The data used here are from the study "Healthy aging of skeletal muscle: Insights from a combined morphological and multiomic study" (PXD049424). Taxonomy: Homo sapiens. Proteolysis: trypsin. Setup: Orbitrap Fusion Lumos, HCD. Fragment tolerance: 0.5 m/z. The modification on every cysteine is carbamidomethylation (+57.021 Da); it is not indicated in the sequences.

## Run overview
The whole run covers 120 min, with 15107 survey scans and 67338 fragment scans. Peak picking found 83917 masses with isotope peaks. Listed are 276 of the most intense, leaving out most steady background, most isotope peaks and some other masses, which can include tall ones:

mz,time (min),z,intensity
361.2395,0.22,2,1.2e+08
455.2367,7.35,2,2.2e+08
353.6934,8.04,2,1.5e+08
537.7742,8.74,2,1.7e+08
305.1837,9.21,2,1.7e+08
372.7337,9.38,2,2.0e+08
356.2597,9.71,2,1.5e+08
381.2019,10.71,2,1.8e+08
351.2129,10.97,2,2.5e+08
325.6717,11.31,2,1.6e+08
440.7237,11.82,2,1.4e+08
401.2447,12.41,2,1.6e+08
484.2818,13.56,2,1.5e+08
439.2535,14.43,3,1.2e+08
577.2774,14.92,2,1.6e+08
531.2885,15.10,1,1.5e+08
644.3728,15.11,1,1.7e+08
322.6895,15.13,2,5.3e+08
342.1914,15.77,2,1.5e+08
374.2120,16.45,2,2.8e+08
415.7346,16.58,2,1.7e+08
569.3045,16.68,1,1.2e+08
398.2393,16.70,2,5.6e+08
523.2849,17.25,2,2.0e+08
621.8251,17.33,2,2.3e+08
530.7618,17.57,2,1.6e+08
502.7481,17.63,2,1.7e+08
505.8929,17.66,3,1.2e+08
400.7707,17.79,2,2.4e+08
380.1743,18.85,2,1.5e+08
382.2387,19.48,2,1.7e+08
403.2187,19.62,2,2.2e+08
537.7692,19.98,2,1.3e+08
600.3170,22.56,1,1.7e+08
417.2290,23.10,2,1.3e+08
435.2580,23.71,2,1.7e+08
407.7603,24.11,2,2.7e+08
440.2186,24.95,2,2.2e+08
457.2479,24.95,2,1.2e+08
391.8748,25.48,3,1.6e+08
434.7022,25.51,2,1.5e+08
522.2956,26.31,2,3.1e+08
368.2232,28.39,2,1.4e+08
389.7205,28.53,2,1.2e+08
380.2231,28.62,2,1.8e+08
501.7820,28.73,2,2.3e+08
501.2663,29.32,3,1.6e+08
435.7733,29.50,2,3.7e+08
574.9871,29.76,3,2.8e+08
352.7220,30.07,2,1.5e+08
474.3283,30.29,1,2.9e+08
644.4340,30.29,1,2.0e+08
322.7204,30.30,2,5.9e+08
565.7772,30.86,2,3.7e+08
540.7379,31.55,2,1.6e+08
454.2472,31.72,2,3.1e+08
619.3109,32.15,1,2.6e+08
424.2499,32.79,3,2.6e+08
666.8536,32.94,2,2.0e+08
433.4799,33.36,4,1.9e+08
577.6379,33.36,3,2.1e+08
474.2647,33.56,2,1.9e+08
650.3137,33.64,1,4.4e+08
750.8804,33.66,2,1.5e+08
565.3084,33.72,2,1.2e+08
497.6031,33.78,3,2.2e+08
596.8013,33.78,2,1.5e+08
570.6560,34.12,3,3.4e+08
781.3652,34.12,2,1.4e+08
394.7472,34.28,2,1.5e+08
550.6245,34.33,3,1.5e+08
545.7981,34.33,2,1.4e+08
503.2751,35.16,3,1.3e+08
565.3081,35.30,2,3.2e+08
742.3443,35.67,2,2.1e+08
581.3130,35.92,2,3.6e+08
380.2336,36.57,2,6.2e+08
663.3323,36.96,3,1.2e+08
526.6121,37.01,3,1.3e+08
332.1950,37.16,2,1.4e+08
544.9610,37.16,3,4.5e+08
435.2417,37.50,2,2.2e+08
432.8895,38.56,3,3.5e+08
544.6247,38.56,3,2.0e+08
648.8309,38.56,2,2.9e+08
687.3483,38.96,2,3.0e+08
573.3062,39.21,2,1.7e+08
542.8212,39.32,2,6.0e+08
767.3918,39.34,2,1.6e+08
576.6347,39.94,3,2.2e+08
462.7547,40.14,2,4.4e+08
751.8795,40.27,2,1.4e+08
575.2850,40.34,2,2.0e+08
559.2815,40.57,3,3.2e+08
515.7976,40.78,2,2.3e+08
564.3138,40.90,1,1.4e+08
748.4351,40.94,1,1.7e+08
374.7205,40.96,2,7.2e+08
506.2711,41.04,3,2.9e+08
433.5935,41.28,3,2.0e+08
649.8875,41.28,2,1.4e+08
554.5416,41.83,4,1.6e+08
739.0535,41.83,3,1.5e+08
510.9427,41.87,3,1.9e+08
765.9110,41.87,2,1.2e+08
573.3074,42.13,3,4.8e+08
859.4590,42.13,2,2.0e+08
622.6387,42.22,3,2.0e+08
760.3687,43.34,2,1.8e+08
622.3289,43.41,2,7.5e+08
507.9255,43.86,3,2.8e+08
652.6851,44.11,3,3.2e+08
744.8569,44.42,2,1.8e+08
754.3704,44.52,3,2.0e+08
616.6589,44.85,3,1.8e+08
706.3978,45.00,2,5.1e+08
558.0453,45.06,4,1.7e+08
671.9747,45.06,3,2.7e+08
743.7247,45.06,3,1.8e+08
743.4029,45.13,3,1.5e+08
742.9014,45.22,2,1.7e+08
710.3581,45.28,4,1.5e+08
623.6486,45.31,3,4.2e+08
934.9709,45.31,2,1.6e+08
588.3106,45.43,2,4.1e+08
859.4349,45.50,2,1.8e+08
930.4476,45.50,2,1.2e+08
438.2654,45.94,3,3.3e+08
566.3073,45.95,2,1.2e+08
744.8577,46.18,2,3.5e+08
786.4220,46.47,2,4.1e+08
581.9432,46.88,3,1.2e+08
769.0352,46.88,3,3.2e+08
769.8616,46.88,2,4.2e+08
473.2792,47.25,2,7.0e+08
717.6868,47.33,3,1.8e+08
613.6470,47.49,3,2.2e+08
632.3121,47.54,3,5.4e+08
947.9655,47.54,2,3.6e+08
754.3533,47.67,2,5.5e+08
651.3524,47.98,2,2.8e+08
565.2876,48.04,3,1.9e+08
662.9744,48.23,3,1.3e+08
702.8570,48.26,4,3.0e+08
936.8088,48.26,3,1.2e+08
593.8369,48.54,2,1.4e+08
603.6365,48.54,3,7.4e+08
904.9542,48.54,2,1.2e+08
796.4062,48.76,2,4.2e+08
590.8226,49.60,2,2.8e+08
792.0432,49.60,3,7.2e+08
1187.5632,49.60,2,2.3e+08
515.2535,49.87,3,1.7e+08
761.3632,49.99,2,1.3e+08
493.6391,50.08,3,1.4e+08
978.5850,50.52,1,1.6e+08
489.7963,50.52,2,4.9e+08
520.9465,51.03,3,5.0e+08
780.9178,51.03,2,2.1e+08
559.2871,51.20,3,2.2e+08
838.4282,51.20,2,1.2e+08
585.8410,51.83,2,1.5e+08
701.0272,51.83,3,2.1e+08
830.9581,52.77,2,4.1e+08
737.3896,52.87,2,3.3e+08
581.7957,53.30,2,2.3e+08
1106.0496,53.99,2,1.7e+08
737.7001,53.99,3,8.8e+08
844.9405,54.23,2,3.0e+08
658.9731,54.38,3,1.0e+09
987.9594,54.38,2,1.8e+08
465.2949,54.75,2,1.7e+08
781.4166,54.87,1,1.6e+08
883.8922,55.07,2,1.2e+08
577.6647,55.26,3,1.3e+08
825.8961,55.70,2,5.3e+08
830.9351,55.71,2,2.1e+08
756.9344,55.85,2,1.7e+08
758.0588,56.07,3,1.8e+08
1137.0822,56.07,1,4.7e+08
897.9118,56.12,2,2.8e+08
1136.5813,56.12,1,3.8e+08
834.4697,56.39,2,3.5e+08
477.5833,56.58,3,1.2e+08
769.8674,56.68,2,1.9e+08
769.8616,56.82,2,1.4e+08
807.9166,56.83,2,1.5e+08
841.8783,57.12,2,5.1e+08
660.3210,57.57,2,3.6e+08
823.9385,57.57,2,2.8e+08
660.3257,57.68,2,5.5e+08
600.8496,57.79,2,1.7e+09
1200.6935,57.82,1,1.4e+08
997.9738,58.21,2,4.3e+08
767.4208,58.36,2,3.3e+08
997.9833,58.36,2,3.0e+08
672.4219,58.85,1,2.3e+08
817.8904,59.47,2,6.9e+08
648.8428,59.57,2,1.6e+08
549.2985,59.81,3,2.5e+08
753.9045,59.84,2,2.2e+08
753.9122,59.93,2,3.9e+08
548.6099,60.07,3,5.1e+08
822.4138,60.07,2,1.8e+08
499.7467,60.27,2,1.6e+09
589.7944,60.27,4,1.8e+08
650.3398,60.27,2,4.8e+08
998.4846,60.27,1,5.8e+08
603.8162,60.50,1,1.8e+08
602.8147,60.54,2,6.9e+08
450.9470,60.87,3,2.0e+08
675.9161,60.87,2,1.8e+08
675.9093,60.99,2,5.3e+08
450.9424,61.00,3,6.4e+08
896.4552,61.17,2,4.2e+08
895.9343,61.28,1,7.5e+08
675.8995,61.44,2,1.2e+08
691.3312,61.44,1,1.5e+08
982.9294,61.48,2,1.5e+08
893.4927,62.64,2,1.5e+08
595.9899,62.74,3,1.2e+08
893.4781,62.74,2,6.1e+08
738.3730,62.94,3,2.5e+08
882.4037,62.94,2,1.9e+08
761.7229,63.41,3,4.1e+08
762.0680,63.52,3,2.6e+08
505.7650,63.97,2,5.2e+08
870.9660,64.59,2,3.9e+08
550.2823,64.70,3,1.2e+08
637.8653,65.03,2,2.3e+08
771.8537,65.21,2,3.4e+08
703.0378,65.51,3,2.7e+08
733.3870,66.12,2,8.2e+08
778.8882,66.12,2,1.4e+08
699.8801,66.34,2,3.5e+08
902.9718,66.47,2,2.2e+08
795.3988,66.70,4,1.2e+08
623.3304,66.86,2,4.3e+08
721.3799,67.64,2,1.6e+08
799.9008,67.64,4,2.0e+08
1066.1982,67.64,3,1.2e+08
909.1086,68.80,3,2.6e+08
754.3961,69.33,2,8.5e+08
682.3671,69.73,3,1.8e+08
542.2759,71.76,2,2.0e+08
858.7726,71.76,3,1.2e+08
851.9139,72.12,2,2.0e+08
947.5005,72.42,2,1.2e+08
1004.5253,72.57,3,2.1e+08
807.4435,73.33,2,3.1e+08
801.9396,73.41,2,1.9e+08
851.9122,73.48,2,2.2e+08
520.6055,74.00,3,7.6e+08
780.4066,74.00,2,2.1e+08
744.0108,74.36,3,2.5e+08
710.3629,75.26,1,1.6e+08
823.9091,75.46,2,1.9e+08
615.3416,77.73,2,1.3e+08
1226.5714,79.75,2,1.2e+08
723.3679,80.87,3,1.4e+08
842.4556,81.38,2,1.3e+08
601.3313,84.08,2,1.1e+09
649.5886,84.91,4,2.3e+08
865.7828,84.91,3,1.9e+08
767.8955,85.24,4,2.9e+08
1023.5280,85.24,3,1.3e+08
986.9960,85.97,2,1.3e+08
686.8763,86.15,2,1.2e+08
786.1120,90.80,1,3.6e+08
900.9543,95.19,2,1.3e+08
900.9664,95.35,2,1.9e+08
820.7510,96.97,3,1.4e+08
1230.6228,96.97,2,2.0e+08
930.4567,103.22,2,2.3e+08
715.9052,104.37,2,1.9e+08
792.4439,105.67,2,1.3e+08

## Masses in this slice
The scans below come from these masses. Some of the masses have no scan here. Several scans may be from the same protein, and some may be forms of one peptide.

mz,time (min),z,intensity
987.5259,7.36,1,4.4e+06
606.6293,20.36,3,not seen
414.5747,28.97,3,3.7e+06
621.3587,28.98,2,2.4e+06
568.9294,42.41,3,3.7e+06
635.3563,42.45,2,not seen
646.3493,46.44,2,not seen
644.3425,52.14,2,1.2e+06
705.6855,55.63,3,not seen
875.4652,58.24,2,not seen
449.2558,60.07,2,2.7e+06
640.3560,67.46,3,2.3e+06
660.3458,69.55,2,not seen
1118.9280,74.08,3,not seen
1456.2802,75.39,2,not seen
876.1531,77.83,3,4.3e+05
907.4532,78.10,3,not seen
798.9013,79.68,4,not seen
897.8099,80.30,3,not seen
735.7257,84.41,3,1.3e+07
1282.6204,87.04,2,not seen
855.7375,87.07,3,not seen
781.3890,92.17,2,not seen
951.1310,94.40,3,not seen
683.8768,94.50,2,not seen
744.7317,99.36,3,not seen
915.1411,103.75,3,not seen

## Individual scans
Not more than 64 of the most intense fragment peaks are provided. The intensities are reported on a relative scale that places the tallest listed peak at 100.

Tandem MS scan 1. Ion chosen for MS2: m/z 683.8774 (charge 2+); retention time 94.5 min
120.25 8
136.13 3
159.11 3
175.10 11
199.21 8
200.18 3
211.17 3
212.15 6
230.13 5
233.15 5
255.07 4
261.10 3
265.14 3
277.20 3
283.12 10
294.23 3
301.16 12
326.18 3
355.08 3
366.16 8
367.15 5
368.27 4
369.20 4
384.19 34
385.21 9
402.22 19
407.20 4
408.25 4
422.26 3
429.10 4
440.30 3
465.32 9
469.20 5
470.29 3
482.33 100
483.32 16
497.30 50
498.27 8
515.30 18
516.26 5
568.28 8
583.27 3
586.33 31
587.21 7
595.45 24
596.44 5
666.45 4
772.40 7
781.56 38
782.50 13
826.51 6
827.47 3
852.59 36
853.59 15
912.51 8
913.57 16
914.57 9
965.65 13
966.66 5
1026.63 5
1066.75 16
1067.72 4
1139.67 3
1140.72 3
What each peak is:
* 175.10 = y1 +R
* 482.33 = y4 +PPL
* 595.45 = y5 +L
* 781.56 = y6 +W
* 852.59 = y7 +A
* 965.65 = y8 +L
* 1066.75 = y9 +T
* 230.13 = b2 +[Formyl]-NS
* 301.16 = b3 +A
* 402.22 = b4 +T
* 515.30 = b5 +L
* 586.33 = b6 +A
* 772.40 = b7 +W
* 465.32 = y4-NH3
* 212.15 = b2-H2O
* 283.12 = b3-H2O
* 384.19 = b4-H2O
* 497.30 = b5-H2O
* 568.28 = b6-H2O
* 159.11 = imm(W)
* 483.32 = y4 isotope
* 516.26 = b5 isotope
* 587.21 = b6 isotope
* 596.44 = y5 isotope
* 782.50 = y6 isotope
* 853.59 = y7 isotope
* 966.66 = y8 isotope
* 1067.72 = y9 isotope
Top hit: [Formyl]-NSATLAWLPPLR (highly likely, 90%)
Protein: Titin (TTN, Q8WZ42)

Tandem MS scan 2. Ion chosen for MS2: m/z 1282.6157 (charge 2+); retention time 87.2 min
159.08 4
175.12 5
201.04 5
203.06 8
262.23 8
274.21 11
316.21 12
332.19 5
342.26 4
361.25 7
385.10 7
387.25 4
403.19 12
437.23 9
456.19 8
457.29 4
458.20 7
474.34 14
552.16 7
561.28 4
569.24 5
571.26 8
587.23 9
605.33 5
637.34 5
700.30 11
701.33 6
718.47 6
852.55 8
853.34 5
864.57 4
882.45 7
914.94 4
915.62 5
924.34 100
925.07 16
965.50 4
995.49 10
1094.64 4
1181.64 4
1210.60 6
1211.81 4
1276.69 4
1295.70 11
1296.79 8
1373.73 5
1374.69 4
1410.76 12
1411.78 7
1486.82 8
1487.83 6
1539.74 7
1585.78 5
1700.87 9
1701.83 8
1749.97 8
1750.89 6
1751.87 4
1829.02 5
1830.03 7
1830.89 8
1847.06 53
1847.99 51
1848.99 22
What each peak is:
* 262.23 = y2 +DK
* 361.25 = y3 +V
* 474.34 = y4 +I
* 637.34 = y5 +Y
* 852.55 = y7 +TN
* 965.50 = y8 +I
* 1094.64 = y9 +E
* 1181.64 = y10 +S
* 1295.70 = y12 +GG
* 1410.76 = y13 +D
* 1539.74 = y14 +E
* 1749.97 = y16 +PL
* 1847.06 = y17 +P
* 924.34 = y17++
* 203.06 = b2 +AM
* 316.21 = b3 +L
* 403.19 = b4 +S
* 718.47 = b6 +WE
* 1829.02 = y17-H2O
* 1830.03 = y17-NH3
* 571.26 = b5-H2O
* 700.30 = b6-H2O
* 175.12 = a2
* 561.28 = a5
* 159.08 = imm(W)
* 1296.79 = y12 isotope
* 1411.78 = y13 isotope
* 1750.89 = y16 isotope
* 1830.89 = y17-NH3 isotope
* 1847.99 = y17 isotope
Top hit: AMLSWEPPLEDGGSEITNYIVDK (almost certain, 99%)
Protein: Titin (TTN, Q8WZ42)

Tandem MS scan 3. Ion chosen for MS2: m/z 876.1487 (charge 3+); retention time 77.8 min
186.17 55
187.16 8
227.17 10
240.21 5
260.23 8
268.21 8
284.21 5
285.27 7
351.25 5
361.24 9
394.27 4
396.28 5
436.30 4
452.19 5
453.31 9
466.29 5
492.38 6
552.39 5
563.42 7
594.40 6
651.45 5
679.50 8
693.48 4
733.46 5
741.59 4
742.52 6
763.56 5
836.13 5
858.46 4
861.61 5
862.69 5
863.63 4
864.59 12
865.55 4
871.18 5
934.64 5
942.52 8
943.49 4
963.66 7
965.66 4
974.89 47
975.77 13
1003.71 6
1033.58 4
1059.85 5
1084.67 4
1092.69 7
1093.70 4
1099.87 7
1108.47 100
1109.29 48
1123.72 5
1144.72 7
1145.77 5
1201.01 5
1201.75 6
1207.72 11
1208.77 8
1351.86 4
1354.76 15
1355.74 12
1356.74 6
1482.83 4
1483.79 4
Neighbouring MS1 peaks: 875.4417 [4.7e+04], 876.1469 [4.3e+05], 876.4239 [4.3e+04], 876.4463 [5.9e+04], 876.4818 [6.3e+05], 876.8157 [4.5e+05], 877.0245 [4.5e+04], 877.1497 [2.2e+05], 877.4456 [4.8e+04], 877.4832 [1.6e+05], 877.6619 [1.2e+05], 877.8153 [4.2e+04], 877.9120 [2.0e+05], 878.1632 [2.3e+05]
What each peak is:
* 260.23 = y2 +LK
* 361.24 = y3 +T
* 563.42 = y5 +AM
* 763.56 = y7 +AE
* 864.59 = y8 +T
* 963.66 = y9 +V
* 1092.69 = y10 +E
* 1207.72 = y11 +D
* 1354.76 = y12 +F
* 1482.83 = y13 +K
* 974.89 = y18++
* 1108.47 = y21++ +PGI
* 227.17 = b2 +[Formyl]-VV
* 284.21 = b3 +G
* 679.50 = b7
* 934.64 = b10 +PTG
* 1144.72 = b12 +PI
* 394.27 = b4-H2O
* 1003.71 = a11
* 865.55 = y8 isotope
* 1093.70 = y10 isotope
* 1145.77 = b12 isotope
* 1208.77 = y11 isotope
* 1355.74 = y12 isotope
* 1483.79 = y13 isotope
Top hit: [Formyl]-VVGKPGIPTGPIKFDEVTAEAMTLK (more likely than not, 80%)
Protein: Titin (TTN, Q8WZ42), if the peptide is right

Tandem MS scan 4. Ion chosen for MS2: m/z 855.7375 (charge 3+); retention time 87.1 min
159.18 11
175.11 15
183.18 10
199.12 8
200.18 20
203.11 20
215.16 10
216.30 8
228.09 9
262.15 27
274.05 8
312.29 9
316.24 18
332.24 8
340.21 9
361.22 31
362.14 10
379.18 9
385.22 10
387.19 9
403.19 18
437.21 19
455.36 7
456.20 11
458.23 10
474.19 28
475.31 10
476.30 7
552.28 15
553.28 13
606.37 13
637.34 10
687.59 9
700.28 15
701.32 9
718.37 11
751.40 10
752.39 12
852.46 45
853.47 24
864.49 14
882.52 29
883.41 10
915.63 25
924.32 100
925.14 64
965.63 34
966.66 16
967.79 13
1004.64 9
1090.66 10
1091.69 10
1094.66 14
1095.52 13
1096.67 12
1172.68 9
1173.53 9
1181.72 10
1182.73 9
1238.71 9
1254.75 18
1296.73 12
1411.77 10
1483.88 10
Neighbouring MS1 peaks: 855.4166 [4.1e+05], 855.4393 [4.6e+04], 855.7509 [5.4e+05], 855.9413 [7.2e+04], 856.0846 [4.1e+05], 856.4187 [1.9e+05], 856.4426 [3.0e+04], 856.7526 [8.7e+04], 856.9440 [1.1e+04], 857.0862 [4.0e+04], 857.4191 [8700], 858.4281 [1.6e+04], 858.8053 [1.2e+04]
Compared with scan 2, the neutral mass is about 0.97 Da heavier. Shared peaks include that scan's b3, b4, b6, y2, y3, y4, y5 and y17++.
What each peak is:
* 262.15 = y2 +DK
* 361.22 = y3 +V
* 474.19 = y4 +I
* 637.34 = y5 +Y
* 752.39 = y6 +N[Deamidated]
* 853.47 = y7 +T
* 1095.52 = y9 +EI
* 1296.73 = y12 +GGS
* 1411.77 = y13 +D
* 924.32 = y17++
* 203.11 = b2 +AM
* 316.24 = b3 +L
* 403.19 = b4 +S
* 718.37 = b6 +WE
* 915.63 = y17-H2O++
* 1238.71 = y22-H2O++
* 385.22 = b4-H2O
* 700.28 = b6-H2O
* 175.11 = a2
* 159.18 = imm(W)
* 362.14 = y3 isotope
* 475.31 = y4 isotope
* 701.32 = b6-H2O isotope
* 1096.67 = y9 isotope
Top hit: AMLSWEPPLEDGGSEITN[Deamidated]YIVDK (more likely than not, 80%)
Protein: Titin (TTN, Q8WZ42), if the peptide is right

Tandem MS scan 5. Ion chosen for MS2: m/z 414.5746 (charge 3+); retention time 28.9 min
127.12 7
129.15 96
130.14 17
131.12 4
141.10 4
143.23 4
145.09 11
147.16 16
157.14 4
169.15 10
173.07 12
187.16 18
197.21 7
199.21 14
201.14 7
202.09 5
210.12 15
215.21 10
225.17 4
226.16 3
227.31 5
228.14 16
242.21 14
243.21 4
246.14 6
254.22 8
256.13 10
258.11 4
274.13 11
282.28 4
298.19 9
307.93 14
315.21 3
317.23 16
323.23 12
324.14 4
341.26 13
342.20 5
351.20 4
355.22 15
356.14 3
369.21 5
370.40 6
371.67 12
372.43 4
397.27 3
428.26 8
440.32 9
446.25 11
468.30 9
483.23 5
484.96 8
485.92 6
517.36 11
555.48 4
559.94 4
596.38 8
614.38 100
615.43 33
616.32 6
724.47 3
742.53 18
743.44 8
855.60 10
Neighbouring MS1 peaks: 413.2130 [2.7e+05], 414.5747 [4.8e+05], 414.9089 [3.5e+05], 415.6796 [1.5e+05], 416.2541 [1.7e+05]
What each peak is:
* 147.16 = y1 +K
* 317.23 = y3 +GI
* 446.25 = y4 +E
* 517.36 = y5 +A
* 614.38 = y6 +P
* 307.93 = y6++
* 742.53 = y7 +K
* 371.67 = y7++
* 855.60 = y8 +L
* 484.96 = y9++ +L
* 173.07 = b2 +DG
* 274.13 = b3 +T
* 129.15 = y1-H2O
* 242.21 = y2-H2O
* 596.38 = y6-H2O
* 724.47 = y7-H2O
* 256.13 = b3-H2O
* 369.21 = b4-H2O
* 145.09 = a2
* 246.14 = a3
* 428.26 = y8++ or y4-H2O
* 615.43 = y6 isotope
* 743.44 = y7 isotope
Top hit: DGTLLKPAEGIK (almost certain, 99%)
Protein: Titin (TTN, Q8WZ42)

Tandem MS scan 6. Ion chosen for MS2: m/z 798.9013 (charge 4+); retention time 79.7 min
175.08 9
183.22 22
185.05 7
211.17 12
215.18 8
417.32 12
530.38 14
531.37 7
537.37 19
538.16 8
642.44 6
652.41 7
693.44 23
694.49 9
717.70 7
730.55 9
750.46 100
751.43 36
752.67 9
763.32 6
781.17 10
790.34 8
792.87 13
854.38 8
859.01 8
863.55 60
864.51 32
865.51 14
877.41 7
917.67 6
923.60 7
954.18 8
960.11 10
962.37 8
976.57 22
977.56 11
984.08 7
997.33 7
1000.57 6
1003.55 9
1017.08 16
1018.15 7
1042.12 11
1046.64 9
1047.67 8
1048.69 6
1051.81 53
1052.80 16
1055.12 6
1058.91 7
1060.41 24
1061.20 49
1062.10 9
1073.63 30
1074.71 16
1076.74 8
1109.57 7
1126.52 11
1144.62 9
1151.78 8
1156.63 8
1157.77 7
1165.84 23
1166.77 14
What each peak is:
* 175.08 = y1 +R
* 417.32 = y3 +IE
* 530.38 = y4 +L
* 693.44 = y5 +Y
* 750.46 = y6 +G
* 863.55 = y7 +I
* 1073.63 = y9 +PI
* 537.37 = y9++
* 877.41 = b7
* 859.01 = b14++
* 960.11 = b16++ +SD
* 1017.08 = b18++ +GG
* 1060.41 = b19++ +S
* 1165.84 = b21++ +PI
* 1051.81 = b19-H2O++
* 1156.63 = b21-H2O++
* 976.57 = b8 or y8
* 694.49 = y5 isotope
* 751.43 = y6 isotope
* 864.51 = y7 isotope
* 1074.71 = y9 isotope
Top hit: VNKDCIFVAWDRPDSDGGSPIIGYLIER (almost certain, 99%)
Protein: Titin (TTN, Q8WZ42)

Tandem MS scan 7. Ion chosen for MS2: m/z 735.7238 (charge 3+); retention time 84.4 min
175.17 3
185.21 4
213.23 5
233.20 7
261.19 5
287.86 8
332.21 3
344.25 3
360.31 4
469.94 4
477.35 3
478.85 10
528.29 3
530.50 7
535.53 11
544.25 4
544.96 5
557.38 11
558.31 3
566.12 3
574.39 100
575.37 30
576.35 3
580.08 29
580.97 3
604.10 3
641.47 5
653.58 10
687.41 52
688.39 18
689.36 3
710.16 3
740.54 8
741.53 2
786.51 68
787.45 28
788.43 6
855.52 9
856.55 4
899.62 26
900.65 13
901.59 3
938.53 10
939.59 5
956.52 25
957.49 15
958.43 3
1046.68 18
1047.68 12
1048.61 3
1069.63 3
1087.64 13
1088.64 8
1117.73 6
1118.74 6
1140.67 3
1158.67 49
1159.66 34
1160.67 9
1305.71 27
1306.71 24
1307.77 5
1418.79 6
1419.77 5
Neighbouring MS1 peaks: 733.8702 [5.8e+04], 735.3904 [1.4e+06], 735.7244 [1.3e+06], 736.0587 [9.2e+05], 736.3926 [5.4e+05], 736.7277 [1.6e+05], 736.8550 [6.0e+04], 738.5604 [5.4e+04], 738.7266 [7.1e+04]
What each peak is:
* 175.17 = y1 +R
* 477.35 = y4 +NST
* 574.39 = y5 +P
* 287.86 = y5++
* 687.41 = y6 +I
* 344.25 = y6++
* 786.51 = y7 +V
* 899.62 = y8 +L
* 1046.68 = y9 +F
* 1117.73 = y10 +A
* 528.29 = b5
* 641.47 = b6 +L
* 740.54 = b7 +V
* 855.52 = b8 +D
* 956.52 = b9 +T
* 478.85 = b9++
* 1087.64 = b10 +M
* 544.25 = b10++
* 1158.67 = b11 +A
* 580.08 = b11++
* 1305.71 = b12 +F
* 653.58 = b12++
* 1418.79 = b13 +L
* 710.16 = b13++
* 557.38 = y5-NH3
* 938.53 = b9-H2O
* 1069.63 = b10-H2O
* 535.53 = b10-H2O++
* 1140.67 = b11-H2O
* 558.31 = y5-NH3 isotope
* 575.37 = y5 isotope
* 688.39 = y6 isotope
* 741.53 = b7 isotope
* 787.45 = y7 isotope
* 856.55 = b8 isotope
* 900.65 = y8 isotope
* 957.49 = b9 isotope
* 1047.68 = y9 isotope
* 1088.64 = b10 isotope
* 1159.66 = b11 isotope
* 1306.71 = b12 isotope
* 1419.77 = b13 isotope
Top hit: KGQVDLVDTMAFLVIPNSTR with an M+1 precursor (about even, 55%)
Protein: Titin (TTN, Q8WZ42), if the peptide is right

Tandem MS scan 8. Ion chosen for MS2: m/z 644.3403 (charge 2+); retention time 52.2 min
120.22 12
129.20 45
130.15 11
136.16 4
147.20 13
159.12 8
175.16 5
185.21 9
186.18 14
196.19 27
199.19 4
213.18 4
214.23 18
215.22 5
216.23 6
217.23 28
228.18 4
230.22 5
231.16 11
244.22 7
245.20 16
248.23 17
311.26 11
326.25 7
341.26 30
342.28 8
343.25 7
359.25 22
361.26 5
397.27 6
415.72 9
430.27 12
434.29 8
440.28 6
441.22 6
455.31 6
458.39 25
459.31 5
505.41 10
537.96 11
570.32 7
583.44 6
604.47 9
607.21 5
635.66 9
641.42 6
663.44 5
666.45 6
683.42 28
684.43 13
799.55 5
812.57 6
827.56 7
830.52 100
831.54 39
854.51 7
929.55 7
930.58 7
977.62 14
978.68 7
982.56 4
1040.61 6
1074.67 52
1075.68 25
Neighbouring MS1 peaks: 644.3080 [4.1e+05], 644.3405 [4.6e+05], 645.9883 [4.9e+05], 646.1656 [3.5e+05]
What each peak is:
* 147.20 = y1 +K
* 248.23 = y2 +T
* 434.29 = y3 +W
* 505.41 = y4 +A
* 604.47 = y5 +V
* 830.52 = y7 +PE
* 415.72 = y7++
* 977.62 = y8 +F
* 1074.67 = y9 +P
* 537.96 = y9++
* 214.23 = b2 +[Formyl]-GK
* 311.26 = b3 +P
* 458.39 = b4 +F
* 684.43 = b6 +PE
* 854.51 = b8 +VA
* 1040.61 = b9 +W
* 129.20 = y1-H2O
* 230.22 = y2-H2O
* 231.16 = y2-NH3
* 812.57 = y7-H2O
* 196.19 = b2-H2O
* 440.28 = b4-H2O
* 441.22 = b4-NH3
* 666.45 = b6-H2O
* 186.18 = a2
* 430.27 = a4
* 635.66 = prec-H2O++
* 120.22 = imm(F)
* 159.12 = imm(W)
* 459.31 = b4 isotope
* 831.54 = y7 isotope
* 978.68 = y8 isotope
* 1075.68 = y9 isotope
Top hit: [Formyl]-GKPFPEVAWTK (highly likely, 90%)
Protein: Titin (TTN, Q8WZ42)

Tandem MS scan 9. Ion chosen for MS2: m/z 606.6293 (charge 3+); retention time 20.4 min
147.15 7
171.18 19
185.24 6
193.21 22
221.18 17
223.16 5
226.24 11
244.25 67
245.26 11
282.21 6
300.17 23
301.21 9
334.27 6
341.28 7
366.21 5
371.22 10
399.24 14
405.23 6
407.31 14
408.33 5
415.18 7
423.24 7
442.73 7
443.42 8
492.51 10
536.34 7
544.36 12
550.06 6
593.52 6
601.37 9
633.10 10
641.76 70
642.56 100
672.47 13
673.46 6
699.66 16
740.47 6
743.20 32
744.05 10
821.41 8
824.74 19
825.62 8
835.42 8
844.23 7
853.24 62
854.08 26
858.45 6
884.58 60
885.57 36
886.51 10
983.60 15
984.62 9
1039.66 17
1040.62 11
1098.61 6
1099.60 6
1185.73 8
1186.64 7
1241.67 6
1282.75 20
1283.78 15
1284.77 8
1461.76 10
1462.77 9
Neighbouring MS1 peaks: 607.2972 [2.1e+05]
What each peak is:
* 147.15 = y1 +K
* 244.25 = y2 +P
* 407.31 = y3 +Y
* 544.36 = y4 +H
* 672.47 = y5 +K
* 884.58 = y7 +PD
* 442.73 = y7++
* 983.60 = y8 +V
* 492.51 = y8++
* 1098.61 = y9 +D
* 1185.73 = y10 +S
* 593.52 = y10++
* 1282.75 = y11 +P
* 641.76 = y11++
* 699.66 = y12++ +D
* 743.20 = y13++ +S
* 824.74 = y14++ +Y
* 853.24 = y15++ +G
* 171.18 = b2 +IG
* 334.27 = b3 +Y
* 536.34 = b5 +SD
* 835.42 = b8 +PSD
* 226.24 = y2-H2O
* 633.10 = y11-H2O++
* 408.33 = y3 isotope
* 673.46 = y5 isotope
* 885.57 = y7 isotope
* 984.62 = y8 isotope
* 1186.64 = y10 isotope
* 1283.78 = y11 isotope
Top hit: IGYSDPSDVPDKHYPK (almost certain, 99%)
Protein: Titin (TTN, Q8WZ42)

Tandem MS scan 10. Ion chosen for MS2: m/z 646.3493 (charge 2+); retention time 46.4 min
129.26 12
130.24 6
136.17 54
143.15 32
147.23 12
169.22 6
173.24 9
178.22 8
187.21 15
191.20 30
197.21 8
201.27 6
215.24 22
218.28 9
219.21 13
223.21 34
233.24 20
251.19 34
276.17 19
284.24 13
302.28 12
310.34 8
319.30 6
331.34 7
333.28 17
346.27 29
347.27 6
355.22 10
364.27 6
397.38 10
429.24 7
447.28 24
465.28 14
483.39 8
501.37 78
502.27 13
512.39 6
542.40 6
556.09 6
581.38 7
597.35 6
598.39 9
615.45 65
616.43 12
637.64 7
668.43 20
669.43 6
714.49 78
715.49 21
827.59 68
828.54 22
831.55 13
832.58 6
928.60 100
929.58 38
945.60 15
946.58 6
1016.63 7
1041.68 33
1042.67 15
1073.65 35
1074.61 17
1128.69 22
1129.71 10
What each peak is:
* 147.23 = y1 +K
* 276.17 = y2 +E
* 333.28 = y3 +G
* 501.37 = y5 +PA
* 615.45 = y6 +N
* 714.49 = y7 +V
* 827.59 = y8 +L
* 928.60 = y9 +T
* 1041.68 = y10 +L
* 1128.69 = y11 +S
* 251.19 = b2 +YS
* 364.27 = b3 +L
* 465.28 = b4 +T
* 1016.63 = b10
* 129.26 = y1-H2O
* 483.39 = y5-H2O
* 597.35 = y6-H2O
* 598.39 = y6-NH3
* 512.39 = y10-H2O++
* 556.09 = y11-H2O++
* 233.24 = b2-H2O
* 346.27 = b3-H2O
* 447.28 = b4-H2O
* 223.21 = a2
* 637.64 = prec-H2O++
* 502.27 = y5 isotope
* 616.43 = y6 isotope
* 715.49 = y7 isotope
* 828.54 = y8 isotope
* 929.58 = y9 isotope
* 1042.67 = y10 isotope
* 1129.71 = y11 isotope
Top hit: YSLTLVNPAGEK (almost certain, 99%)
Protein: Titin (TTN, Q8WZ42)

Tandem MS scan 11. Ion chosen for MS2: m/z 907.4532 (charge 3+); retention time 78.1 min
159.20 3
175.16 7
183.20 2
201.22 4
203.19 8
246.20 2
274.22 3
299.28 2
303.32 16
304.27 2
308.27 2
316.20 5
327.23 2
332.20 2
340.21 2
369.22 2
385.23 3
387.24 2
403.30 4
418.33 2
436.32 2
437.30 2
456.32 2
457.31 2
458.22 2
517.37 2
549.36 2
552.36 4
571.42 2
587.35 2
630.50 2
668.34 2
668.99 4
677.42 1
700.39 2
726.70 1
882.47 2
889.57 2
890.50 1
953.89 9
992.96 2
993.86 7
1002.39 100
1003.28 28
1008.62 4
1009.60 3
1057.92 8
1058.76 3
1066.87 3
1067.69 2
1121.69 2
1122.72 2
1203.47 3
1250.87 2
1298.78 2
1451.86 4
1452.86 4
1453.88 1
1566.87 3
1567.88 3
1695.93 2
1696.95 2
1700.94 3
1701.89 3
Relative to scan 2, the neutral mass is about 156.12 Da heavier. The peaks in common include scan 2's b2, b3 and b4. Moved by the same mass: scan 2's y2 to 418.33 (y3 here), y3 to 517.37 (y4 here), y4 to 630.50 (y5 here), y7 to 1008.62 (y8 here), y8 to 1121.69 (y9 here).
What each peak is:
* 303.32 = y2 +KR
* 418.33 = y3 +D
* 517.37 = y4 +V
* 630.50 = y5 +I
* 1008.62 = y8 +TNY
* 1121.69 = y9 +I
* 1451.86 = y13
* 1566.87 = y14 +D
* 1695.93 = y15 +E
* 953.89 = y17++ +PL
* 1002.39 = y18++ +P
* 1066.87 = y19++ +E
* 1203.47 = y21++ +SW
* 203.19 = b2 +AM
* 316.20 = b3 +L
* 403.30 = b4 +S
* 385.23 = b4-H2O
* 571.42 = b5-H2O
* 700.39 = b6-H2O
* 159.20 = imm(W)
* 1009.60 = y8 isotope
* 1122.72 = y9 isotope
* 1452.86 = y13 isotope
* 1567.88 = y14 isotope
* 1696.95 = y15 isotope
Top hit: AMLSWEPPLEDGGSEITNYIVDKR (highly likely, 90%)
Protein: Titin (TTN, Q8WZ42)

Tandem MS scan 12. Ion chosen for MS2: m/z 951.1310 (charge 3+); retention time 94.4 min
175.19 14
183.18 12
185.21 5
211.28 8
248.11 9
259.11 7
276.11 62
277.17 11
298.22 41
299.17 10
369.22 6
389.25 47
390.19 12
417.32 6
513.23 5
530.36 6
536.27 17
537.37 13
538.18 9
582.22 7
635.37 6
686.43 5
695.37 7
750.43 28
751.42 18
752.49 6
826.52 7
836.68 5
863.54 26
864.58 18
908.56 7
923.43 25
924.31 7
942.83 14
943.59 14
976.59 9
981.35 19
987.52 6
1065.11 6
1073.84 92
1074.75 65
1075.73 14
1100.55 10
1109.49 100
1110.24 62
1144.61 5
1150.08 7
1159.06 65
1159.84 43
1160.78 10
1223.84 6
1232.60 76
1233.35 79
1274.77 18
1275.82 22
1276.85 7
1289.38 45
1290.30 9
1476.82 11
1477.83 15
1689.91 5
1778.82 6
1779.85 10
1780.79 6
Compared with scan 6, this peptide measures about 341.20 Da lighter. Recurring here: scan 6's y1, y3, y4, y6 and y7. Moved by the same mass: that scan's b7 to 536.27 (b4 here).
What each peak is:
* 175.19 = y1 +R
* 417.32 = y3 +IE
* 530.36 = y4 +L
* 750.43 = y6 +GY
* 863.54 = y7 +I
* 976.59 = y8 +I
* 695.37 = y13++
* 1476.82 = y14 +S
* 923.43 = y17++ +RPD
* 1109.49 = y20++ +AWD
* 1159.06 = y21++ +V
* 276.11 = b2 +DC
* 389.25 = b3 +I
* 536.27 = b4 +F
* 635.37 = b5 +V
* 582.22 = b9++
* 1778.82 = b16
* 686.43 = y13-H2O++
* 259.11 = b2-NH3
* 248.11 = a2
* 1073.84 = y19++ or y9
* 1232.60 = y22++ or a10
* 1274.77 = y12 or b23++
* 390.19 = b3 isotope
* 864.58 = y7 isotope
Top hit: DCIFVAWDRPDSDGGSPIIGYLIER (almost certain, 99%)
Protein: Titin (TTN, Q8WZ42)

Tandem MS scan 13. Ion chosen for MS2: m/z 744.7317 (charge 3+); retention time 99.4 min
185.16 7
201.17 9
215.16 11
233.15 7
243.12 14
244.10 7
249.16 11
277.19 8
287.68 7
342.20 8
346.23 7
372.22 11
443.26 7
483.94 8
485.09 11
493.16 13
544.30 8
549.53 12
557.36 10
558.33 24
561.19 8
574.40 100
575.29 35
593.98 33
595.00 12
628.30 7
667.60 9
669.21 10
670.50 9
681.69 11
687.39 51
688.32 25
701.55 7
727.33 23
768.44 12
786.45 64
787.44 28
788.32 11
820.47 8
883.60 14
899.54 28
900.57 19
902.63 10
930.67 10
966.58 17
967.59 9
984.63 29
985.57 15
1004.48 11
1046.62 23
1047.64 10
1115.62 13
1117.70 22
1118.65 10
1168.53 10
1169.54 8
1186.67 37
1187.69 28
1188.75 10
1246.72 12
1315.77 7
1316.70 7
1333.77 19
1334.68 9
What each peak is:
* 574.40 = y5
* 287.68 = y5++
* 687.39 = y6 +I
* 786.45 = y7 +V
* 899.54 = y8 +L
* 1046.62 = y9 +F
* 1117.70 = y10 +A
* 342.20 = b3 +[Formyl]-KGQ
* 768.44 = b7
* 883.60 = b8 +D
* 984.63 = b9 +T
* 493.16 = b9++
* 1115.62 = b10 +M
* 558.33 = b10++
* 1186.67 = b11 +A
* 593.98 = b11++
* 1333.77 = b12 +F
* 667.60 = b12++
* 346.23 = y3-NH3
* 557.36 = y5-NH3
* 670.50 = y6-NH3
* 966.58 = b9-H2O
* 549.53 = b10-H2O++
* 1315.77 = b12-H2O
* 575.29 = y5 isotope
* 688.32 = y6 isotope
* 787.44 = y7 isotope
* 900.57 = y8 isotope
* 985.57 = b9 isotope
* 1047.64 = y9 isotope
* 1118.65 = y10 isotope
* 1187.69 = b11 isotope
* 1334.68 = b12 isotope
Top hit: [Formyl]-KGQVDLVDTMAFLVIPNSTR (less likely, 30%)
Protein: Titin (TTN, Q8WZ42), if the peptide is right

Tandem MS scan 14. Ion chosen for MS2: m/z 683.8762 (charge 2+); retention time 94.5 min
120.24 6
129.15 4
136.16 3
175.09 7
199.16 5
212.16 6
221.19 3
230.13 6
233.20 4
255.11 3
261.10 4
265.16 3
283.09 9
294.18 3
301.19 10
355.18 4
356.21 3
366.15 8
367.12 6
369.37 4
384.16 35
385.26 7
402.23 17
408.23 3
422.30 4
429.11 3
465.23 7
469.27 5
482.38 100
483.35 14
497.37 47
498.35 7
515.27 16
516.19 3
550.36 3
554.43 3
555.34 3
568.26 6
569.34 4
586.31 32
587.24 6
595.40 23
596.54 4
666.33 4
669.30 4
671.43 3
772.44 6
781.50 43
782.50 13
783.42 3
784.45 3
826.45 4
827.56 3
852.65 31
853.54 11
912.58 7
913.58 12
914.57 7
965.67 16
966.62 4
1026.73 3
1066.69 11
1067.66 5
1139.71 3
The same precursor as scan 1 and at about the same time. The peaks in common include that scan's b7, y1, y4, y5, y6, y7, y8 and y9.
What each peak is:
* 175.09 = y1 +R
* 482.38 = y4 +PPL
* 595.40 = y5 +L
* 781.50 = y6 +W
* 852.65 = y7 +A
* 965.67 = y8 +L
* 1066.69 = y9 +T
* 230.13 = b2 +[Formyl]-NS
* 301.19 = b3 +A
* 402.23 = b4 +T
* 515.27 = b5 +L
* 586.31 = b6 +A
* 772.44 = b7 +W
* 465.23 = y4-NH3
* 212.16 = b2-H2O
* 283.09 = b3-H2O
* 384.16 = b4-H2O
* 497.37 = b5-H2O
* 568.26 = b6-H2O
* 516.19 = b5 isotope
* 587.24 = b6 isotope
* 596.54 = y5 isotope
* 782.50 = y6 isotope
* 853.54 = y7 isotope
* 966.62 = y8 isotope
* 1067.66 = y9 isotope
Top hit: [Formyl]-NSATLAWLPPLR (highly likely, 90%)
Protein: Titin (TTN, Q8WZ42)

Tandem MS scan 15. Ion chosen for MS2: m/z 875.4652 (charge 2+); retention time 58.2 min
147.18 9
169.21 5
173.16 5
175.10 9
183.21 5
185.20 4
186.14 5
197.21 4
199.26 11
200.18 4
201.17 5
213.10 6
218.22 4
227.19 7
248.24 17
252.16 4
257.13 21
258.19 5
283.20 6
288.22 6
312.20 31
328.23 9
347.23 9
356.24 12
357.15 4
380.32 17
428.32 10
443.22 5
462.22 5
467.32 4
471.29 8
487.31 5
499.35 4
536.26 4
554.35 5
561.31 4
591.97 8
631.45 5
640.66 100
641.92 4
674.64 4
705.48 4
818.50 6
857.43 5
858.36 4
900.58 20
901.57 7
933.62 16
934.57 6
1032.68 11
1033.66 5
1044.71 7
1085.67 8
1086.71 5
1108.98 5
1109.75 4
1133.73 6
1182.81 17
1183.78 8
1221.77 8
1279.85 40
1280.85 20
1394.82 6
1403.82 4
What each peak is:
* 147.18 = y1 +K
* 248.24 = y2 +T
* 347.23 = y3 +V
* 462.22 = y4 +D
* 900.58 = y8
* 1085.67 = y10 +GK
* 1182.81 = y11 +P
* 591.97 = y11++
* 1279.85 = y12 +P
* 640.66 = y12++
* 1394.82 = y13 +D
* 257.13 = b2 +[Formyl]-MP
* 356.24 = b3 +V
* 471.29 = b4 +D
* 1403.82 = b13
* 328.23 = a3
* 443.22 = a4
* 357.15 = b3 isotope
* 901.57 = y8 isotope
* 1086.71 = y10 isotope
* 1183.78 = y11 isotope
* 1280.85 = y12 isotope
Top hit: [Formyl]-MPVDPPGKPEVIDVTK (highly likely, 85%)
Protein: Titin (TTN, Q8WZ42)

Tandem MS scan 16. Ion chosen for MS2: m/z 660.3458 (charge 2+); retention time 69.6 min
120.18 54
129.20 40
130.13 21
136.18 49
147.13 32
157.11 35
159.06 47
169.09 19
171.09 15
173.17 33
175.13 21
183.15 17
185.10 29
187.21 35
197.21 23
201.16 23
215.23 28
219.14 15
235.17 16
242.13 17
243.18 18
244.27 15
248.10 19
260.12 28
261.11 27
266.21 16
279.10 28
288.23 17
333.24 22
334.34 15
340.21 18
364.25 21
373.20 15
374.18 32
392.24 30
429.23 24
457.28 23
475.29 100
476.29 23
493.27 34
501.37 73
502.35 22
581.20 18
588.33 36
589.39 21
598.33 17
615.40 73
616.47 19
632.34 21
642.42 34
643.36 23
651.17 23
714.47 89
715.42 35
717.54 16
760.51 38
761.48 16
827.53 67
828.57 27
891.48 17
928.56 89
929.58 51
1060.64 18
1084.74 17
Compared with scan 10, this peptide measures about 27.99 Da heavier. Recurring here: scan 10's y1, y3, y5, y6, y7, y8 and y9. Shifted by that mass: that scan's b2 to 279.10, b3 to 392.24, b4 to 493.27.
What each peak is:
* 147.13 = y1 +K
* 333.24 = y3 +GE
* 501.37 = y5 +PA
* 615.40 = y6 +N
* 714.47 = y7 +V
* 827.53 = y8 +L
* 928.56 = y9 +T
* 279.10 = b2 +[Formyl]-YS
* 392.24 = b3 +L
* 493.27 = b4 +T
* 129.20 = y1-H2O
* 598.33 = y6-NH3
* 374.18 = b3-H2O
* 475.29 = b4-H2O
* 588.33 = b5-H2O
* 364.25 = a3
* 136.18 = imm(Y)
* 476.29 = b4-H2O isotope
* 502.35 = y5 isotope
* 616.47 = y6 isotope
* 715.42 = y7 isotope
* 828.57 = y8 isotope
* 929.58 = y9 isotope
Top hit: [Formyl]-YSLTLVNPAGEK (more likely than not, 80%); or YS[Formyl]LTLVNPAGEK (less likely, 10%)
Protein: Titin (TTN, Q8WZ42)

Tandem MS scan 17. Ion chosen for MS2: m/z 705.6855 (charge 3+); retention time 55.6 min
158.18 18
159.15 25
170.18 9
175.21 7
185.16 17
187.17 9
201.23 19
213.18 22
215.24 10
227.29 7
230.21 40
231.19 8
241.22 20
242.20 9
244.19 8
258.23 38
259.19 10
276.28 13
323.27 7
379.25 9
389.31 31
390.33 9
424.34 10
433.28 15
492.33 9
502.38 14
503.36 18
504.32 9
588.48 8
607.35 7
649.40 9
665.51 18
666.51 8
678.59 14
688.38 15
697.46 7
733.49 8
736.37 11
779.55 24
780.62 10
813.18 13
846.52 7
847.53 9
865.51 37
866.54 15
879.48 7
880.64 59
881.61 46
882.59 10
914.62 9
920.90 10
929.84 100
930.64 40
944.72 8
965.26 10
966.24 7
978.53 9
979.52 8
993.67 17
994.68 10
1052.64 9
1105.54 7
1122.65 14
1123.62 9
What each peak is:
* 276.28 = y2 +EK
* 389.31 = y3 +L
* 502.38 = y4 +I
* 665.51 = y5 +Y
* 779.55 = y6 +N
* 880.64 = y7 +T
* 993.67 = y8 +I
* 929.84 = y17++
* 965.26 = y18++ +A
* 258.23 = b2 +WA
* 1105.54 = b11-NH3
* 230.21 = a2
* 424.34 = a4
* 1122.65 = y9 or b11
* 159.15 = imm(W)
* 390.33 = y3 isotope
* 666.51 = y5 isotope
* 780.62 = y6 isotope
* 994.68 = y8 isotope
Top hit: WAPPKDD[Dehydrated]GGSEITNYILEK (less likely, 30%); or WAPPKDDGGSE[Dehydrated]ITNYILEK (less likely, 25%); or WAPPKD[Dehydrated]DGGSEITNYILEK (less likely, 20%); or WAPPKDDGGS[Dehydrated]EITNYILEK (less likely, 10%)
Protein: Titin (TTN, Q8WZ42)

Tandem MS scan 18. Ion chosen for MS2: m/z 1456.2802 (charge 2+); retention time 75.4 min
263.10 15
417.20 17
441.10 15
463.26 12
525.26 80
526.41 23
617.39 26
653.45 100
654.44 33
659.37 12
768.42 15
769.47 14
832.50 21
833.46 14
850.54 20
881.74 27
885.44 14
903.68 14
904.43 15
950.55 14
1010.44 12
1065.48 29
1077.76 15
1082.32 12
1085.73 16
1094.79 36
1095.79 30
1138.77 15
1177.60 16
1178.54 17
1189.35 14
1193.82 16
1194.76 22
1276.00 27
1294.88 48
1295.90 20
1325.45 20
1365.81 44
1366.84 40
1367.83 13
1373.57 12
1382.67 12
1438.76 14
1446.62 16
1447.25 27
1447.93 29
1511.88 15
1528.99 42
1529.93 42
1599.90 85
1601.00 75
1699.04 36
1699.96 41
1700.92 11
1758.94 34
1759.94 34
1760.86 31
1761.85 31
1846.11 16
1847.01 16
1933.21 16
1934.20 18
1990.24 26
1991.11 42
What each peak is:
* 525.26 = y5
* 653.45 = y6 +K
* 768.42 = y7 +D
* 881.74 = y8 +L
* 1094.79 = y10 +NV
* 1193.82 = y11 +V
* 1294.88 = y12 +T
* 1365.81 = y13 +A
* 1528.99 = y14 +Y
* 1599.90 = y15 +A
* 1699.04 = y16 +V
* 1846.11 = y17 +F
* 1933.21 = y18 +S
* 1990.24 = y19 +G
* 1138.77 = y22++ +NTA
* 1189.35 = y23++ +T
* 263.10 = b2 +YV
* 463.26 = b4 +VT
* 850.54 = b8
* 1065.48 = b11 +AGS
* 1382.67 = b14 +FVA
* 1077.76 = y10-NH3
* 1511.88 = y14-NH3
* 617.39 = b6-H2O
* 832.50 = b8-H2O
* 903.68 = b9-H2O
* 904.43 = b9-NH3
* 1194.76 = b12-H2O
* 1699.96 = b17-H2O
* 950.55 = a10
* 1446.62 = prec-H2O++
* 526.41 = y5 isotope
* 654.44 = y6 isotope
* 1095.79 = y10 isotope
* 1295.90 = y12 isotope
* 1366.84 = y13 isotope
* 1529.93 = y14 isotope
* 1601.00 = y15 isotope
* 1847.01 = y17 isotope
* 1934.20 = y18 isotope
Top hit: YVVTATNTAGSFVAYATVNVLDKPGPVR with an M+1 precursor (almost certain, 98%)
Protein: Titin (TTN, Q8WZ42)

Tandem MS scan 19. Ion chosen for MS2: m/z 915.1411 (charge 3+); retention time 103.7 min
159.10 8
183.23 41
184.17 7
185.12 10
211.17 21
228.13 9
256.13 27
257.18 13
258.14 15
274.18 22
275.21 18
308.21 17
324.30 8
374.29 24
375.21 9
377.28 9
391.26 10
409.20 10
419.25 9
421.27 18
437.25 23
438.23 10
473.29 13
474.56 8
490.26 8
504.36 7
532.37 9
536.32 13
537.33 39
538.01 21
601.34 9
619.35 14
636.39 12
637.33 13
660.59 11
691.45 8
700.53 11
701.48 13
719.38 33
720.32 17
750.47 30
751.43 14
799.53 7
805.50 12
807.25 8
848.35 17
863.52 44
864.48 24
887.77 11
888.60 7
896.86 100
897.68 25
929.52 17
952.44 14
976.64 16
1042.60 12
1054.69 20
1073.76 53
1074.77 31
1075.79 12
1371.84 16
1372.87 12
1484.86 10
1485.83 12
What each peak is:
* 275.21 = y2 +QK
* 374.29 = y3 +V
* 473.29 = y4 +V
* 636.39 = y5 +Y
* 750.47 = y6 +N
* 863.52 = y7 +I
* 976.64 = y8 +I
* 1073.76 = y9 +P
* 537.33 = y9++
* 1371.84 = y13
* 1484.86 = y14 +I
* 799.53 = y15++ +I
* 848.35 = y16++ +P
* 896.86 = y17++ +P
* 274.18 = b3 +DSA
* 437.25 = b4 +Y
* 536.32 = b5 +V
* 637.33 = b6 +T
* 952.44 = b8 +WE
* 185.12 = b2-H2O
* 256.13 = b3-H2O
* 419.25 = b4-H2O
* 805.50 = b7-H2O
* 409.20 = a4
* 619.35 = b6-H2O or y5-NH3
* 159.10 = imm(W)
* 375.21 = y3 isotope
* 751.43 = y6 isotope
* 864.48 = y7 isotope
* 1074.77 = y9 isotope
* 1372.87 = y13 isotope
Top hit: DSAYVTWEPPIID[Dehydrated]GGSPIINYVVQK (more likely than not, 65%); or DSAYVTWEPPIIDGGS[Dehydrated]PIINYVVQK (less likely, 20%)
Protein: Titin (TTN, Q8WZ42)

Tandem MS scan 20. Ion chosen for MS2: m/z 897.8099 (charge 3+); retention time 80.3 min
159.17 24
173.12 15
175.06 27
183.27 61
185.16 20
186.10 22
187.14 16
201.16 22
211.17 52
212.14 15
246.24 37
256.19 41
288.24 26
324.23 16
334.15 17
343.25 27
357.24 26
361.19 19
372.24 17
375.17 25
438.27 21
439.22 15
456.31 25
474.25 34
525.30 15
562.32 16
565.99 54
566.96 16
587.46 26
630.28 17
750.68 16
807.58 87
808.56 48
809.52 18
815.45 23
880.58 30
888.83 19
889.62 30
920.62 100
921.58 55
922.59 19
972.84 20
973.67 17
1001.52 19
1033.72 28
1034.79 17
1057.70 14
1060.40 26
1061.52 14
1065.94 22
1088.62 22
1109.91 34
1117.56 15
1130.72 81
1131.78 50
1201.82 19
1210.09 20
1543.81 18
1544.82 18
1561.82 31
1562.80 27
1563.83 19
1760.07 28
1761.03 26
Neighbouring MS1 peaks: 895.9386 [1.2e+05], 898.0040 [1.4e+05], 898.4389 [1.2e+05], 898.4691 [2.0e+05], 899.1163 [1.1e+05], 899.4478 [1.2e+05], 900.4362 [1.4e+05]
What each peak is:
* 246.24 = y2 +VK
* 375.17 = y3 +E
* 587.46 = y5 +LV
* 807.58 = y7 +GY
* 920.62 = y8 +I
* 1033.72 = y9 +I
* 1130.72 = y10 +P
* 565.99 = y10++
* 1760.07 = y17
* 880.58 = y17++
* 630.28 = y18+++ +K
* 1065.94 = y20++ +WG
* 1210.09 = y23++ +SLS
* 175.06 = b2 +SS
* 361.19 = b4 +VS
* 1561.82 = b16
* 357.24 = y3-H2O
* 256.19 = b3-H2O
* 343.25 = b4-H2O
* 1543.81 = b16-H2O
* 456.31 = b5-H2O or y4-H2O
* 474.25 = b5 or y4
* 1109.91 = y21++ or b22++
* 159.17 = imm(W)
* 808.56 = y7 isotope
* 921.58 = y8 isotope
* 1034.79 = y9 isotope
* 1131.78 = y10 isotope
* 1544.82 = b16-H2O isotope
* 1562.80 = b16 isotope
* 1761.03 = y17 isotope
Top hit: SSVSLSWGKPAYD[Dehydrated]GGSPIIGYLVEVK (about even, 50%); or SSVSLSWGKPAYDGGS[Dehydrated]PIIGYLVEVK (less likely, 15%); or SSVS[Dehydrated]LSWGKPAYDGGSPIIGYLVEVK (less likely, 10%)
Protein: Titin (TTN, Q8WZ42), if the peptide is right

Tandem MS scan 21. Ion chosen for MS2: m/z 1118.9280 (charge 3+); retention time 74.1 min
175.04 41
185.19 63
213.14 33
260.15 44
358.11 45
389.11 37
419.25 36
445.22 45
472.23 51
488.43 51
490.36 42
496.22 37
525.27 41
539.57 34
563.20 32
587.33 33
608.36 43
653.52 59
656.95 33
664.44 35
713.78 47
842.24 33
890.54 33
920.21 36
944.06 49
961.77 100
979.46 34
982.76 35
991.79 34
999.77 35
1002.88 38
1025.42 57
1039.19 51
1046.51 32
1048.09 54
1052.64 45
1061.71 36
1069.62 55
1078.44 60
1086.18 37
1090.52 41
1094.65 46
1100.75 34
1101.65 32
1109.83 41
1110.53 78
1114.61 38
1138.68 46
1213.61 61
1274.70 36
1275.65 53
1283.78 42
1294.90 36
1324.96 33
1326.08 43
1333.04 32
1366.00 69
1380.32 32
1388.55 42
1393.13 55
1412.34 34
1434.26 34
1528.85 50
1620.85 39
What each peak is:
* 525.27 = y5
* 653.52 = y6 +K
* 1094.65 = y10
* 1294.90 = y12 +TV
* 1366.00 = y13 +A
* 1528.85 = y14 +Y
* 1138.68 = y22++
* 1275.65 = y25++ +TAT
* 1324.96 = y26++ +V
* 260.15 = b3 +SDG
* 445.22 = b5 +GK
* 608.36 = b6 +Y
* 175.04 = y1 or a2
Top hit: SDGGKYVVTATNTAGSFVAYATVNVLDKPGPVR (highly likely, 90%)
Protein: Titin (TTN, Q8WZ42)

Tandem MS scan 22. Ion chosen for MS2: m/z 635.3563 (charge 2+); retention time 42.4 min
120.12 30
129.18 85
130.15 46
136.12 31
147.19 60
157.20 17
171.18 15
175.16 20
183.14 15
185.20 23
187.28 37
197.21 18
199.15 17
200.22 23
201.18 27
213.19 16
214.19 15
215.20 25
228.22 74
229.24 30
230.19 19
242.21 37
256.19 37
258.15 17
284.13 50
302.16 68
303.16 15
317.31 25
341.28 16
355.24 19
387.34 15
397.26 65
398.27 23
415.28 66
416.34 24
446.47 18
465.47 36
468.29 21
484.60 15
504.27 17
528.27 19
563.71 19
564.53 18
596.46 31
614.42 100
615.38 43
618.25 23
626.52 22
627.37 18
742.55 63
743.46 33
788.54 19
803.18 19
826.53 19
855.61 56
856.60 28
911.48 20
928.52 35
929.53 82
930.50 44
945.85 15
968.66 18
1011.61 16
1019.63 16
Relative to scan 5, this peptide measures about 28.00 Da heavier. Recurring here: that scan's y1, y3, y4, y6, y7 and y8. Moved by the same mass: that scan's b2 to 201.18, b3 to 302.16.
What each peak is:
* 147.19 = y1 +K
* 317.31 = y3 +GI
* 446.47 = y4 +E
* 614.42 = y6 +PA
* 742.55 = y7 +K
* 855.61 = y8 +L
* 968.66 = y9 +L
* 201.18 = b2 +[Formyl]-DG
* 302.16 = b3 +T
* 415.28 = b4 +L
* 528.27 = b5 +L
* 129.18 = y1-H2O
* 242.21 = y2-H2O
* 183.14 = b2-H2O
* 284.13 = b3-H2O
* 397.26 = b4-H2O
* 387.34 = a4
* 626.52 = prec-H2O++
* 398.27 = b4-H2O isotope
* 416.34 = b4 isotope
* 615.38 = y6 isotope
* 743.46 = y7 isotope
* 856.60 = y8 isotope
Top hit: [Formyl]-DGTLLKPAEGIK (highly likely, 85%)
Protein: Titin (TTN, Q8WZ42)

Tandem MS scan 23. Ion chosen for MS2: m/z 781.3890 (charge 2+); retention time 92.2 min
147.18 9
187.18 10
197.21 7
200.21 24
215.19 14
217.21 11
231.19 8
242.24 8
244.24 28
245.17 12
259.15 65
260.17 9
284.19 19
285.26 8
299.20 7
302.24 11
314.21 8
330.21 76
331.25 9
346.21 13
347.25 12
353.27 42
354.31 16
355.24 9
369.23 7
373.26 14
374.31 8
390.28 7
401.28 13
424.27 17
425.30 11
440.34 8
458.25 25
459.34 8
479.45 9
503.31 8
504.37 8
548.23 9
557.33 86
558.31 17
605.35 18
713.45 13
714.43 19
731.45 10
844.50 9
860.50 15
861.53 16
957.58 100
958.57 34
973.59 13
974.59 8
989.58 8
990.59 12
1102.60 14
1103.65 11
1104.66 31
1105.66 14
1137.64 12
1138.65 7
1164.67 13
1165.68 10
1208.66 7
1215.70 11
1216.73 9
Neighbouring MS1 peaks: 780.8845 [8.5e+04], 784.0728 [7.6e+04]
What each peak is:
* 147.18 = y1 +K
* 244.24 = y2 +P
* 373.26 = y3 +E
* 557.33 = y5 +PS
* 713.45 = y7 +GV
* 860.50 = y8 +F
* 957.58 = y9 +P
* 479.45 = y9++
* 1104.66 = y10 +F
* 259.15 = b2 +[Formyl]-MV
* 330.21 = b3 +A
* 458.25 = b4 +Q
* 605.35 = b5 +F
* 1102.60 = b10
* 1215.70 = y11-NH3
* 440.34 = b4-H2O
* 231.19 = a2
* 302.24 = a3
* 459.34 = b4 isotope
* 558.31 = y5 isotope
* 958.57 = y9 isotope
* 1103.65 = b10 isotope
* 1105.66 = y10 isotope
* 1216.73 = y11-NH3 isotope
Top hit: [Formyl]-MVAQFPFGVPSEPK (highly likely, 85%)
Protein: Titin (TTN, Q8WZ42)

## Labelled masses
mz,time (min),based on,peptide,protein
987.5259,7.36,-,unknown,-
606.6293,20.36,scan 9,IGYSDPSDVPDKHYPK,TTN
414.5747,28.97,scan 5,DGTLLKPAEGIK,TTN
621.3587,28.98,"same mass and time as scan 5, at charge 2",DGTLLKPAEGIK,TTN
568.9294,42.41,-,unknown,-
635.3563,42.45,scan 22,[Formyl]-DGTLLKPAEGIK,TTN
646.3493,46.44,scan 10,YSLTLVNPAGEK,TTN
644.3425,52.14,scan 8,[Formyl]-GKPFPEVAWTK,TTN
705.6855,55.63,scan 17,WAPPKDD[Dehydrated]GGSEITNYILEK (site uncertain),TTN
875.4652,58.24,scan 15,[Formyl]-MPVDPPGKPEVIDVTK,TTN
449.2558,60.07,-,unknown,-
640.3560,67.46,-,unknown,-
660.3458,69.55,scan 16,[Formyl]-YSLTLVNPAGEK (site uncertain),TTN
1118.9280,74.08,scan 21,SDGGKYVVTATNTAGSFVAYATVNVLDKPGPVR,TTN
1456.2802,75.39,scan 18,YVVTATNTAGSFVAYATVNVLDKPGPVR with an M+1 precursor,TTN
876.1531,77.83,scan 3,[Formyl]-VVGKPGIPTGPIKFDEVTAEAMTLK (uncertain),"TTN, if the peptide is right"
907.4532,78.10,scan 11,AMLSWEPPLEDGGSEITNYIVDKR,TTN
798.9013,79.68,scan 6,VNKDCIFVAWDRPDSDGGSPIIGYLIER,TTN
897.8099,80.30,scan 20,SSVSLSWGKPAYD[Dehydrated]GGSPIIGYLVEVK (only a guess),"TTN, if the peptide is right"
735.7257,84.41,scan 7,KGQVDLVDTMAFLVIPNSTR with an M+1 precursor (uncertain),"TTN, if the peptide is right"
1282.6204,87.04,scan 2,AMLSWEPPLEDGGSEITNYIVDK,TTN
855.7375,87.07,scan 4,AMLSWEPPLEDGGSEITN[Deamidated]YIVDK (uncertain),"TTN, if the peptide is right"
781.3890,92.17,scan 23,[Formyl]-MVAQFPFGVPSEPK,TTN
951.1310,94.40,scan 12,DCIFVAWDRPDSDGGSPIIGYLIER,TTN
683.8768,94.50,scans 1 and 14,[Formyl]-NSATLAWLPPLR,TTN
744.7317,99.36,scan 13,[Formyl]-KGQVDLVDTMAFLVIPNSTR (only a guess),"TTN, if the peptide is right"
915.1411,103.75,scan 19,DSAYVTWEPPIID[Dehydrated]GGSPIINYVVQK (site uncertain),TTN

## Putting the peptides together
- Scans 1, 2, 5, 6, 8, 9, 10, 11, 12, 14, 15, 16, 17, 18, 19, 21, 22 and 23: 15 peptides of Titin (TTN, Q8WZ42). These scans cover residues 19154-19164, 19196-19228, 19603-19614, 19740-19751, 20010-20023, 20030-20057, 20115-20130, 20259-20270, 20332-20355, 20597-20612, 20728-20752 and 21024-21042 of its 34350 residues. Scans 3, 4, 7, 13 and 20 may belong here too.